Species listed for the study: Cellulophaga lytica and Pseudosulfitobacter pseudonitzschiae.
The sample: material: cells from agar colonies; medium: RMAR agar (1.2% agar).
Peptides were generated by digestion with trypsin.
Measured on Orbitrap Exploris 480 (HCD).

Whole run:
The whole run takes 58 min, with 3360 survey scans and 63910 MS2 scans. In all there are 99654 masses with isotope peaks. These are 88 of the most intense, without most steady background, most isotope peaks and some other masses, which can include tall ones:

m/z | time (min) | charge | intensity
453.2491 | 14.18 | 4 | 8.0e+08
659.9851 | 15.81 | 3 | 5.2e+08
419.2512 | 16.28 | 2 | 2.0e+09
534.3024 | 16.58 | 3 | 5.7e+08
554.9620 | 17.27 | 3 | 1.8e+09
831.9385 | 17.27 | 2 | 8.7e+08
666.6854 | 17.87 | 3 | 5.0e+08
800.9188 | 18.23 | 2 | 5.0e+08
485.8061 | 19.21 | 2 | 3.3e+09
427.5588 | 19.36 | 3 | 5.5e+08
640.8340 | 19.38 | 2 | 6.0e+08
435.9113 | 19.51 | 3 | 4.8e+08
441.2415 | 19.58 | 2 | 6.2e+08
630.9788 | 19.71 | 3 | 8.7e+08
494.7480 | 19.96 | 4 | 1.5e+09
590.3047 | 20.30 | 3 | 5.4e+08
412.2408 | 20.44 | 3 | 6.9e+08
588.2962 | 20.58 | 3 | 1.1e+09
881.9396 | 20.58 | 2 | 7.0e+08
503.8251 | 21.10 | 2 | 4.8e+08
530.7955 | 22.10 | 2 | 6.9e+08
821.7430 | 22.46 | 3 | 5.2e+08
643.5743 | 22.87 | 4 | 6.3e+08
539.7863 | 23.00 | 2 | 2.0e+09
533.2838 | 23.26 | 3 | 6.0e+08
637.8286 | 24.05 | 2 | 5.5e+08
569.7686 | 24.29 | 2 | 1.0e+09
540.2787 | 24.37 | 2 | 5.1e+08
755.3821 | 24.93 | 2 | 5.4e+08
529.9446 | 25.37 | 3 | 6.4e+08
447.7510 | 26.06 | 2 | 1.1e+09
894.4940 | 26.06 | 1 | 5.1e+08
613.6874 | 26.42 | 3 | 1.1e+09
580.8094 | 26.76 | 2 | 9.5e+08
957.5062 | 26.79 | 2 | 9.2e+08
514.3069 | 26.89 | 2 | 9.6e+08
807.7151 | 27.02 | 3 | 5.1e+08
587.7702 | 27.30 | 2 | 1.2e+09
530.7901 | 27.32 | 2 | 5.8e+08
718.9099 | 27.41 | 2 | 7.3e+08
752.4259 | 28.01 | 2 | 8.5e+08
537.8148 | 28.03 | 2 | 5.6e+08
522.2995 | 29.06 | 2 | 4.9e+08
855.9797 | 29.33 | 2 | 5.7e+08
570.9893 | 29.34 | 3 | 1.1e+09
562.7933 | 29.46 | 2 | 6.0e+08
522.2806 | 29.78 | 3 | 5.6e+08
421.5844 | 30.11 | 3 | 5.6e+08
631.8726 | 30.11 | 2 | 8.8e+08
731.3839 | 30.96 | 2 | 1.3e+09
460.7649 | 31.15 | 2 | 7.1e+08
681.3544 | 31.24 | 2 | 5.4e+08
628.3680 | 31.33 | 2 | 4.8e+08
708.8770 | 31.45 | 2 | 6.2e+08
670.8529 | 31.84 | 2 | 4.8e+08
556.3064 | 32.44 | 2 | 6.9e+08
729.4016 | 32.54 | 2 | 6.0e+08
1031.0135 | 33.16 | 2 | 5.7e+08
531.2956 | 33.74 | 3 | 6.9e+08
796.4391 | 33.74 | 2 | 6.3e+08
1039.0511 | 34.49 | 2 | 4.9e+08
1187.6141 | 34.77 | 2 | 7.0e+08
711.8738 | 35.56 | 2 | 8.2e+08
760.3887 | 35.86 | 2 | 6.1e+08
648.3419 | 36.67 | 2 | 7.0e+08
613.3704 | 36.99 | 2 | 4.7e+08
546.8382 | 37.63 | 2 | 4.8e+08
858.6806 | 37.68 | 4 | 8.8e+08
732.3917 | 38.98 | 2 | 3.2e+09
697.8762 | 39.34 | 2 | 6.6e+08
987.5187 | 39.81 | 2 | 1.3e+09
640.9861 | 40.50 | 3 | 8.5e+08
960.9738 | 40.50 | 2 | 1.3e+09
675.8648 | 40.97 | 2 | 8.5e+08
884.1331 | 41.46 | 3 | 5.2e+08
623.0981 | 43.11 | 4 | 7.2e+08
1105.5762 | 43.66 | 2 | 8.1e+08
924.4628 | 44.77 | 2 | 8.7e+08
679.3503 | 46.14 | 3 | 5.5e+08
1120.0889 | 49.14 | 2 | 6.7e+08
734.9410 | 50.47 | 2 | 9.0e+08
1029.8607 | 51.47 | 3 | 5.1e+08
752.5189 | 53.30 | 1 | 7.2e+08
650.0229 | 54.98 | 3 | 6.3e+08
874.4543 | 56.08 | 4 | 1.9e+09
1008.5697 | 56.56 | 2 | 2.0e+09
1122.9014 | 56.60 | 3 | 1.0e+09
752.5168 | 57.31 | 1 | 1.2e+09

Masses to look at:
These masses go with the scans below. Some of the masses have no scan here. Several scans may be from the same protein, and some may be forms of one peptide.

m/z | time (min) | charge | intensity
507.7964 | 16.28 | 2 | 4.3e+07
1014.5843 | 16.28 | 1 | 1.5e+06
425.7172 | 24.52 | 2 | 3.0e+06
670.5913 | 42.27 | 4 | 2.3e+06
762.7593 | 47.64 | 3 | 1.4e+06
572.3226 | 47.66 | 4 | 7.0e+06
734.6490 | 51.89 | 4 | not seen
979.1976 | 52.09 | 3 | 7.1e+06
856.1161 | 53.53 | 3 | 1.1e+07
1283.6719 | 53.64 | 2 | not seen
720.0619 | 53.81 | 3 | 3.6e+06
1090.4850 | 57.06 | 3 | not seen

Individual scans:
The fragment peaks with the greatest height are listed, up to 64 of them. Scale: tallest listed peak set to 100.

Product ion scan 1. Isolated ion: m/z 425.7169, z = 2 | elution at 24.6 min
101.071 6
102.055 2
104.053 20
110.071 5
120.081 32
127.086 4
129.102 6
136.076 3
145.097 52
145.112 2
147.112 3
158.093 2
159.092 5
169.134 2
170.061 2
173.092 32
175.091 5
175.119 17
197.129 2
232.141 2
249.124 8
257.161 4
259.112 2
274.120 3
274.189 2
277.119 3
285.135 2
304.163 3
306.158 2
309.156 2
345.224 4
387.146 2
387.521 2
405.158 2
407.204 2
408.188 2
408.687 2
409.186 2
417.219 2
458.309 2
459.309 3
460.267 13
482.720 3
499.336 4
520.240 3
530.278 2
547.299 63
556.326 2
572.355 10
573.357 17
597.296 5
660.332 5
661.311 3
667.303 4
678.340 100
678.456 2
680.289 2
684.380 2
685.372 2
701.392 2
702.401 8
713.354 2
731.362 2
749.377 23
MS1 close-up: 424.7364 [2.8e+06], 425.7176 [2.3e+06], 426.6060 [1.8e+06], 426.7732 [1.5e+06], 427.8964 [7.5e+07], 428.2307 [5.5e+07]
ID: TAMSWVR (99%)
Peak identities: 175.119 y1 +R, 274.189 y2 +V, 460.267 y3 +W, 547.299 y4 +S, 678.340 y5 +M, 749.377 y6 +A, 173.092 b2 +TA, 158.093 y1-17, 257.161 y2-17, 530.278 y4-17, 660.332 y5-18, 661.311 y5-17, 731.362 y6-18, 145.097 a2, 274.120 int(SW), 387.146 int(MSW-18), 405.158 int(MSW), 104.053 imm M, 159.092 imm W
Probably co-isolated: FENLIGR, charge 2, m/z 424.74; its peaks: 232.141 y2, 277.119 b2, 345.224 y3, 458.309 y4, 572.355 y5, 701.392 y6

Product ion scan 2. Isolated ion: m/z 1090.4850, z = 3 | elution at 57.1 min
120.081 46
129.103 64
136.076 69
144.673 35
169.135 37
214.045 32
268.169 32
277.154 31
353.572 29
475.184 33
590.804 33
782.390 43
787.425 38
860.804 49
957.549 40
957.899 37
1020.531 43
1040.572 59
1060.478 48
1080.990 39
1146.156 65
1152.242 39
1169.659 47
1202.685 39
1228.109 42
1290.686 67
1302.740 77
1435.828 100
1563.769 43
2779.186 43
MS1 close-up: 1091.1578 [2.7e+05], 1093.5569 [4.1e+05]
ID: no reliable match

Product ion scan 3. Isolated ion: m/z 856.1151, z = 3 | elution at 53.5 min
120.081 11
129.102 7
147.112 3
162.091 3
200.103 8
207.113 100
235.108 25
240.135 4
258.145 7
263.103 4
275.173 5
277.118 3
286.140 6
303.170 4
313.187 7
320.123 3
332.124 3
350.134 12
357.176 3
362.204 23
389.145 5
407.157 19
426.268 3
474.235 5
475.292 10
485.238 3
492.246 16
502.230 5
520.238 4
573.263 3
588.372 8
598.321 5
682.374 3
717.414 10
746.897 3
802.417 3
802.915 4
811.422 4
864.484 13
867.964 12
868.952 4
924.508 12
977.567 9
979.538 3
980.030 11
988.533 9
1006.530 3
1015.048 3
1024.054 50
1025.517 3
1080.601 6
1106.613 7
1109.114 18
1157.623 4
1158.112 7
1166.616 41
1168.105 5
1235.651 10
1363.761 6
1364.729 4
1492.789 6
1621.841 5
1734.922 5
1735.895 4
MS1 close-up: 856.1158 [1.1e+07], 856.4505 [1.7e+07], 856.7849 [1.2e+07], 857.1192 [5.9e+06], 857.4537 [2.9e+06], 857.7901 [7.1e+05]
ID: SFDGIAQILEEKEELFELLSQK (99%)
Peak identities: 147.112 y1 +K, 275.173 y2 +Q, 362.204 y3 +S, 475.292 y4 +L, 588.372 y5 +L, 717.414 y6 +E, 864.484 y7 +F, 977.567 y8 +L, 1106.613 y9 +E, 1235.651 y10 +E, 1363.761 y11 +K, 682.374 y11^2+, 1492.789 y12 +E, 746.897 y12^2+, 1621.841 y13 +E, 811.422 y13^2+, 1734.922 y14 +L, 867.964 y14^2+, 924.508 y15^2+ +I, 988.533 y16^2+ +Q, 1024.054 y17^2+ +A, 1080.601 y18^2+ +I, 1109.114 y19^2+ +G, 1166.616 y20^2+ +D, 235.108 b2 +SF, 350.134 b3 +D, 407.157 b4 +G, 520.238 b5 +I, 129.102 y1-18, 258.145 y2-17, 802.417 y13-18^2+, 802.915 y13-17^2+, 979.538 y16-18^2+, 980.030 y16-17^2+, 1015.048 y17-18^2+, 1157.623 y20-18^2+, 1158.112 y20-17^2+, 332.124 b3-18, 389.145 b4-18, 502.230 b5-18, 573.263 b6-18, 207.113 a2, 492.246 a5, 200.103 int(AQ), 263.103 int(FD), 277.118 int(FE), 286.140 int(DGI), 313.187 int(IAQ), 320.123 int(FDG), 357.176 int(DGIA), 426.268 int(IAQI), 120.081 imm F

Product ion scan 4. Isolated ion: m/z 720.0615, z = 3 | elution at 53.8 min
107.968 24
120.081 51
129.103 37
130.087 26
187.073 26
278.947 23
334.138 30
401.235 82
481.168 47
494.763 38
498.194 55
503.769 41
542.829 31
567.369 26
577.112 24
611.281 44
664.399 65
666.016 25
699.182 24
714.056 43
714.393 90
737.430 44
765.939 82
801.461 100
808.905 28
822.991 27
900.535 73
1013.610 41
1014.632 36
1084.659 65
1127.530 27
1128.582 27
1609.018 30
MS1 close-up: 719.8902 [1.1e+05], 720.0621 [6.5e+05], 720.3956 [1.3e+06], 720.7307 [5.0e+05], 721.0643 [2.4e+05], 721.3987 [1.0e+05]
ID: QGTNNIGEFLALVHGLAYLK (90%)
Peak identities: 664.399 y6, 801.461 y7 +H, 401.235 y7^2+, 900.535 y8 +V, 1013.610 y9 +L, 1084.659 y10 +A, 542.829 y10^2+, 737.430 y13^2+ +EFL, 765.939 y14^2+ +G, 129.103 y1-18, 130.087 y1-17, 498.194 b5-17, 611.281 b6-17, 1127.530 b11-18, 714.056 parent-18^3+, 714.393 parent-17^3+, 187.073 int(GE), 334.138 int(GEF), 120.081 imm F

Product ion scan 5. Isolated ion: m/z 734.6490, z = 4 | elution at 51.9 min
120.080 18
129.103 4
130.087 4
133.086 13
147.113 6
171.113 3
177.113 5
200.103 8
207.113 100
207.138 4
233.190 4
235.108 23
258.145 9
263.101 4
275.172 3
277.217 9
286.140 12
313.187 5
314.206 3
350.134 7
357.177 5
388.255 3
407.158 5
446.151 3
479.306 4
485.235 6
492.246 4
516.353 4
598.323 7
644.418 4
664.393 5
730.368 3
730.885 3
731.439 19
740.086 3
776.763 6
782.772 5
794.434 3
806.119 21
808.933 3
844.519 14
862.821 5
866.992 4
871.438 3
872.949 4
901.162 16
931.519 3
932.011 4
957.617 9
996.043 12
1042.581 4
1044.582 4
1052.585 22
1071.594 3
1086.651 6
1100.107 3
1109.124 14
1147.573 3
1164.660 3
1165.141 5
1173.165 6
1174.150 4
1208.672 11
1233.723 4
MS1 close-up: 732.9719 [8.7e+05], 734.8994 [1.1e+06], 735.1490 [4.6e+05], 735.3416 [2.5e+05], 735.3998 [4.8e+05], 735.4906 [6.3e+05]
Compared with scan 3, this peptide measures about 369.24 Da heavier. The peaks in common include that scan's b2, b3, b4, y1 and y2. Shifted by that mass: scan 3's y3 to 731.439 (y6 here), y4 to 844.519 (y7 here), y5 to 957.617 (y8 here), y6 to 1086.651 (y9 here), y7 to 1233.723 (y10 here).
ID: SFDGIAQILEEKEELFELLSQKIQK (99%)
Peak identities: 147.113 y1 +K, 275.172 y2 +Q, 388.255 y3 +I, 516.353 y4 +K, 644.418 y5 +Q, 731.439 y6 +S, 844.519 y7 +L, 957.617 y8 +L, 479.306 y8^2+, 1086.651 y9 +E, 1233.723 y10 +F, 866.992 y14^2+, 931.519 y15^2+ +E, 996.043 y16^2+ +E, 1052.585 y17^2+ +L, 1109.124 y18^2+ +I, 1173.165 y19^2+ +Q, 1208.672 y20^2+ +A, 806.119 y20^3+, 862.821 y22^3+ +GI, 901.162 y23^3+ +D, 235.108 b2 +SF, 350.134 b3 +D, 407.158 b4 +G, 129.103 y1-18, 130.087 y1-17, 258.145 y2-17, 794.434 y13-17^2+, 1100.107 y18-18^2+, 207.113 a2, 171.113 int(GI), 200.103 int(AQ), 263.101 int(FD), 286.140 int(DGI), 313.187 int(IAQ), 314.206 int(LLS), 357.177 int(DGIA), 120.080 imm F

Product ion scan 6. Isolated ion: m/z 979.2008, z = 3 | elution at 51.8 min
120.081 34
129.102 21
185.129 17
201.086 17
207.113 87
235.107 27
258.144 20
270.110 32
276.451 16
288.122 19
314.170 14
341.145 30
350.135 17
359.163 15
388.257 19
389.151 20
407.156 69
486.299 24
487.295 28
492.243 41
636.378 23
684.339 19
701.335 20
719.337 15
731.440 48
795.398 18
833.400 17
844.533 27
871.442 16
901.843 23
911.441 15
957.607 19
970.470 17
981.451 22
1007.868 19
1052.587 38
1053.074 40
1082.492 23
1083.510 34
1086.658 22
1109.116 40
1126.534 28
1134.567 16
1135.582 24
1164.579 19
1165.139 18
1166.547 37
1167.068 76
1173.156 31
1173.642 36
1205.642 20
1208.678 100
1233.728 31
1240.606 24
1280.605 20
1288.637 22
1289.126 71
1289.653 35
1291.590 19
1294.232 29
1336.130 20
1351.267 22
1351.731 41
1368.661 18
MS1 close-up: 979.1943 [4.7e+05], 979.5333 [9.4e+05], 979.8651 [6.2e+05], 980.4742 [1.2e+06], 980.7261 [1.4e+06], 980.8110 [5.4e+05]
The same neutral mass as scan 5, at another charge and at about the same time. The peaks in common include scan 5's y7, y8, y9, y10, y17^2+, y18^2+, y19^2+ and y20^2+.
ID: SFDGIAQILEEKEELFELLSQKIQK (99%)
Peak identities: 388.257 y3 +IQK, 731.440 y6 +SQK, 844.533 y7 +L, 957.607 y8 +L, 1086.658 y9 +E, 1233.728 y10 +F, 1052.587 y17^2+, 1109.116 y18^2+ +I, 1173.156 y19^2+ +Q, 1208.678 y20^2+ +A, 235.107 b2 +SF, 350.135 b3 +D, 407.156 b4 +G, 719.337 b7 +IAQ, 795.398 b14^2+, 129.102 y1-18, 258.144 y2-17, 389.151 b4-18, 701.335 b7-18, 207.113 a2, 120.081 imm F

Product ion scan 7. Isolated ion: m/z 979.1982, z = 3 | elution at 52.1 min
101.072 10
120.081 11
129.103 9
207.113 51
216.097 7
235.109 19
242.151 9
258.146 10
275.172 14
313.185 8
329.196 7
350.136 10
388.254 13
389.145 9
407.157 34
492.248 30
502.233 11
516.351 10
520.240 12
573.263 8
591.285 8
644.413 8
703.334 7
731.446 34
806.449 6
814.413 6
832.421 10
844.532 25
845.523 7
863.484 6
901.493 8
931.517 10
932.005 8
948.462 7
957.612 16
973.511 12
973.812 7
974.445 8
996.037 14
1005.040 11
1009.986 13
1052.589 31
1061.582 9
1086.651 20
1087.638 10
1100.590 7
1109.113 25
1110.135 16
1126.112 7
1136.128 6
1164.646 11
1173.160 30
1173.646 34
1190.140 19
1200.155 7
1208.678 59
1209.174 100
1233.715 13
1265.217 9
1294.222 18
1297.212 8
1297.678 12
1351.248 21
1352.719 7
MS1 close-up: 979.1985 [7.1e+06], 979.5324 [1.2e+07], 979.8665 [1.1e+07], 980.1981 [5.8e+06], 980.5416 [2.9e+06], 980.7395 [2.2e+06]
Same neutral mass as scan 5, in a different charge state and at about the same time. Shared peaks include that scan's y9, y10, y15^2+, y16^2+, y17^2+, y18^2+, y19^2+ and y20^2+.
ID: SFDGIAQILEEKEELFELLSQKIQK (99%)
Peak identities: 275.172 y2 +QK, 388.254 y3 +I, 516.351 y4 +K, 644.413 y5 +Q, 731.446 y6 +S, 844.532 y7 +L, 957.612 y8 +L, 1086.651 y9 +E, 1233.715 y10 +F, 931.517 y15^2+, 996.037 y16^2+ +E, 1052.589 y17^2+ +L, 1109.113 y18^2+ +I, 1173.160 y19^2+ +Q, 1208.678 y20^2+ +A, 1265.217 y21^2+ +I, 1351.248 y23^2+ +DG, 235.109 b2 +SF, 350.136 b3 +D, 407.157 b4 +G, 520.240 b5 +I, 591.285 b6 +A, 832.421 b8 +QI, 129.103 y1-18, 258.146 y2-17, 1100.590 y18-17^2+, 1164.646 y19-17^2+, 1200.155 y20-17^2+, 389.145 b4-18, 502.233 b5-18, 573.263 b6-18, 814.413 b8-18, 207.113 a2, 492.248 a5, 973.511 parent-17^3+, 216.097 int(SQ), 242.151 int(QI), 313.185 int(IAQ), 101.072 imm Q, 120.081 imm F, 1209.174 y20^2+ isotope

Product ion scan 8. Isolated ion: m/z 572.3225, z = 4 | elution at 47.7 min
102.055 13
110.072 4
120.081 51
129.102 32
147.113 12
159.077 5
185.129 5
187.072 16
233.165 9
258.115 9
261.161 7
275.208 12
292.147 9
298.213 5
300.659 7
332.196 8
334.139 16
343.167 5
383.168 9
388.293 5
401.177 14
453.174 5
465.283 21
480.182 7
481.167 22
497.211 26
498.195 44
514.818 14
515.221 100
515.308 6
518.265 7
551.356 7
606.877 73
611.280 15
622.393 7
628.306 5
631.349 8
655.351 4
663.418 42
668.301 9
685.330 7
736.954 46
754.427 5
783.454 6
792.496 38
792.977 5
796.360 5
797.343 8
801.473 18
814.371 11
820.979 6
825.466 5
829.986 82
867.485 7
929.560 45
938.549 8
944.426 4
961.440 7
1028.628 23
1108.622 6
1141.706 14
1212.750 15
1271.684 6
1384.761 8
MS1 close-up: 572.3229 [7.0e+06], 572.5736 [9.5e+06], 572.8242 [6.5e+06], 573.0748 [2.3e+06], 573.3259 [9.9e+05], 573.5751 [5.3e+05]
Relative to scan 4, the neutral mass is about 128.10 Da heavier. Moved by the same mass, divided by the ion's charge: scan 4's y6 to 792.496 (y7 here), y7 to 929.560 (y8 here), y7^2+ to 465.283 (y8^2+ here), y8 to 1028.628 (y9 here), y9 to 1141.706 (y10 here).
ID: QGTNNIGEFLALVHGLAYLKK (99%)
Peak identities: 147.113 y1 +K, 275.208 y2 +K, 388.293 y3 +L, 551.356 y4 +Y, 622.393 y5 +A, 792.496 y7 +GL, 929.560 y8 +H, 465.283 y8^2+, 1028.628 y9 +V, 514.818 y9^2+, 1141.706 y10 +L, 1212.750 y11 +A, 606.877 y11^2+, 663.418 y12^2+ +L, 736.954 y13^2+ +F, 801.473 y14^2+ +E, 829.986 y15^2+ +G, 401.177 b4, 515.221 b5 +N, 628.306 b6 +I, 685.330 b7 +G, 814.371 b8 +E, 961.440 b9 +F, 129.102 y1-18, 820.979 y15-18^2+, 383.168 b4-18, 497.211 b5-18, 498.195 b5-17, 611.280 b6-17, 668.301 b7-17, 796.360 b8-18, 797.343 b8-17, 159.077 int(GT), 185.129 int(LA), 187.072 int(GE), 233.165 int(FL-28), 261.161 int(FL), 298.213 int(LAL), 332.196 int(FLA), 334.139 int(GEF), 102.055 imm E, 110.072 imm H, 120.081 imm F

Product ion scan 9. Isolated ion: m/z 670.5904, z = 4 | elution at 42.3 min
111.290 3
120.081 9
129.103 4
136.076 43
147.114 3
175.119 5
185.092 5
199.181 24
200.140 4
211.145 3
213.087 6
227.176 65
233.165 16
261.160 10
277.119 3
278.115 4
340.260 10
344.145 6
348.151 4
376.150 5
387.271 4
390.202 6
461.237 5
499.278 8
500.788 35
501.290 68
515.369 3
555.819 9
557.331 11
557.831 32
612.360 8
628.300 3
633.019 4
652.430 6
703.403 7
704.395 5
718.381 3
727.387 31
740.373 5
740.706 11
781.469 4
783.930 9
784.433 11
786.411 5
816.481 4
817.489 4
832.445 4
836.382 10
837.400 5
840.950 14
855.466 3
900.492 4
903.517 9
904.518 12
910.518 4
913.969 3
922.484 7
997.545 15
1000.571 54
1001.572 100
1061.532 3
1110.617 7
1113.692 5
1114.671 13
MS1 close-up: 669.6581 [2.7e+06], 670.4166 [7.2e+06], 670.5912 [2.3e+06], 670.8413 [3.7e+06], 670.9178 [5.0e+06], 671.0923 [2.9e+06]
ID: none found
Some peaks fit a peptide that may have been co-isolated: LLLPSLSNELLK, charge 2, m/z 670.41; its peaks: 147.114 y1, 227.176 b2, 340.260 b3, 703.403 y6, 816.481 y7, 903.517 y8, 1000.571 y9

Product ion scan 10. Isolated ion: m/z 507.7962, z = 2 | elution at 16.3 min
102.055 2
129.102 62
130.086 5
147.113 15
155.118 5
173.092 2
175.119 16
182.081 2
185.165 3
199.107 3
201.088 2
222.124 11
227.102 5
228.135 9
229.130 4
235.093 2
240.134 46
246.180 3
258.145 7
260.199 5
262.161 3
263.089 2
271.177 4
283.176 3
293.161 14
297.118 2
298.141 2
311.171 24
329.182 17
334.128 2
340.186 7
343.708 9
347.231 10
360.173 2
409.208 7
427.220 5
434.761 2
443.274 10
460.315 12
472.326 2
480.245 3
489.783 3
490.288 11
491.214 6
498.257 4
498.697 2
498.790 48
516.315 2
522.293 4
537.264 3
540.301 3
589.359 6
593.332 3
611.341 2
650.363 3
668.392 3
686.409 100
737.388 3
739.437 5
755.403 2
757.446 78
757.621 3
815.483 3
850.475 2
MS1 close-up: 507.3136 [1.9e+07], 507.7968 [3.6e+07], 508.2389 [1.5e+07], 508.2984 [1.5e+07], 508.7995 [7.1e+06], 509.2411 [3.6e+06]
ID: EKAPELSIK (99%)
Peak identities: 147.113 y1 +K, 260.199 y2 +I, 347.231 y3 +S, 460.315 y4 +L, 589.359 y5 +E, 686.409 y6 +P, 343.708 y6^2+, 757.446 y7 +A, 443.274 y8^2+ +K, 258.145 b2 +EK, 329.182 b3 +A, 755.403 b7, 129.102 y1-18, 130.086 y1-17, 668.392 y6-18, 739.437 y7-18, 434.761 y8-17^2+, 240.134 b2-18, 311.171 b3-18, 409.208 b4-17, 537.264 b5-18, 737.388 b7-18, 850.475 b8-18, 102.055 a1, 498.790 parent-18^2+, 199.107 int(PE-28), 227.102 int(PE), 298.141 int(APE), 340.186 int(PEL), 427.220 int(PELS), 540.301 int(PELSI)

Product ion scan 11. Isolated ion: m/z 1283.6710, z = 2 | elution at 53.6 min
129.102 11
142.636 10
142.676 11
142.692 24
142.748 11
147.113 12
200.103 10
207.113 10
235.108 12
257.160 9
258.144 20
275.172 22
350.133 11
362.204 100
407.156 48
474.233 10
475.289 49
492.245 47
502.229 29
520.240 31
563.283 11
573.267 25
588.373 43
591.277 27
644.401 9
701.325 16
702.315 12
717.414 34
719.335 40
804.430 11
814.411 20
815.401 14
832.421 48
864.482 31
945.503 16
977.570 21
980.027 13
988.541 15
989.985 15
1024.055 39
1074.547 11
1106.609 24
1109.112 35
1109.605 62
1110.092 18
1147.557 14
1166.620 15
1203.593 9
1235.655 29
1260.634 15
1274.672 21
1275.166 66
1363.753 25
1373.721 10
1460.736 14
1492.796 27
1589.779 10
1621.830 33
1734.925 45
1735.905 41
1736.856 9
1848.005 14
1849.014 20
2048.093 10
Same neutral mass as scan 3, at another charge and at about the same time. Shared peaks include that scan's y11, y12, y13, y14, y16^2+, y17^2+, y19^2+ and y20^2+.
ID: SFDGIAQILEEKEELFELLSQK (99%)
Peak identities: 147.113 y1 +K, 275.172 y2 +Q, 362.204 y3 +S, 475.289 y4 +L, 588.373 y5 +L, 717.414 y6 +E, 864.482 y7 +F, 977.570 y8 +L, 1106.609 y9 +E, 1235.655 y10 +E, 1363.753 y11 +K, 1492.796 y12 +E, 1621.830 y13 +E, 1734.925 y14 +L, 1848.005 y15 +I, 988.541 y16^2+ +Q, 1024.055 y17^2+ +A, 1109.112 y19^2+ +GI, 1166.620 y20^2+ +D, 235.108 b2 +SF, 350.133 b3 +D, 407.156 b4 +G, 520.240 b5 +I, 591.277 b6 +A, 719.335 b7 +Q, 832.421 b8 +I, 945.503 b9 +L, 1074.547 b10 +E, 1203.593 b11 +E, 1460.736 b13 +KE, 1589.779 b14 +E, 989.985 b17^2+ +LFE, 129.102 y1-18, 257.160 y2-18, 258.144 y2-17, 980.027 y16-17^2+, 502.229 b5-18, 573.267 b6-18, 701.325 b7-18, 702.315 b7-17, 814.411 b8-18, 815.401 b8-17, 207.113 a2, 492.245 a5, 563.283 a6, 804.430 a8, 1274.672 parent-18^2+, 1275.166 parent-17^2+, 200.103 int(AQ), 1109.605 y19^2+ isotope, 1849.014 y15 isotope

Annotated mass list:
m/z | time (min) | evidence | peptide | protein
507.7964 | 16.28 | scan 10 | EKAPELSIK | Alkyl hydroperoxide reductase/ Thiol specific antioxidant/ Mal allergen (F0RBK3)
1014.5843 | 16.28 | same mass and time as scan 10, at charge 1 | EKAPELSIK | Alkyl hydroperoxide reductase/ Thiol specific antioxidant/ Mal allergen (F0RBK3)
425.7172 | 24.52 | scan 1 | TAMSWVR | Ribonuclease H (F0RGP9)
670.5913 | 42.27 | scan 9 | unknown | -
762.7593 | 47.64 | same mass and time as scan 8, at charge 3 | QGTNNIGEFLALVHGLAYLKK | Ribonuclease H (F0RGP9)
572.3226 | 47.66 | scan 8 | QGTNNIGEFLALVHGLAYLKK | Ribonuclease H (F0RGP9)
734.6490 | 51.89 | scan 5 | SFDGIAQILEEKEELFELLSQKIQK | Phosphate transporter (F0RAS1)
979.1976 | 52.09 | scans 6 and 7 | SFDGIAQILEEKEELFELLSQKIQK | Phosphate transporter (F0RAS1)
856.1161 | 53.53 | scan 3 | SFDGIAQILEEKEELFELLSQK | Phosphate transporter (F0RAS1)
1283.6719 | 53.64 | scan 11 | SFDGIAQILEEKEELFELLSQK | Phosphate transporter (F0RAS1)
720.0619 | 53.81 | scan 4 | QGTNNIGEFLALVHGLAYLK | Ribonuclease H (F0RGP9)
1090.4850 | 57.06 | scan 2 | unknown | -

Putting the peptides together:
- Scans 1, 4 and 8: 3 peptides of Ribonuclease H (Celly_1250, F0RGP9). These scans cover residues 116-136 and 149-155 of its 210 residues.
- Scans 3, 5, 6, 7 and 11: 2 peptides of Phosphate transporter (Celly_1653, F0RAS1). These scans cover residues 686-710 of its 763 residues.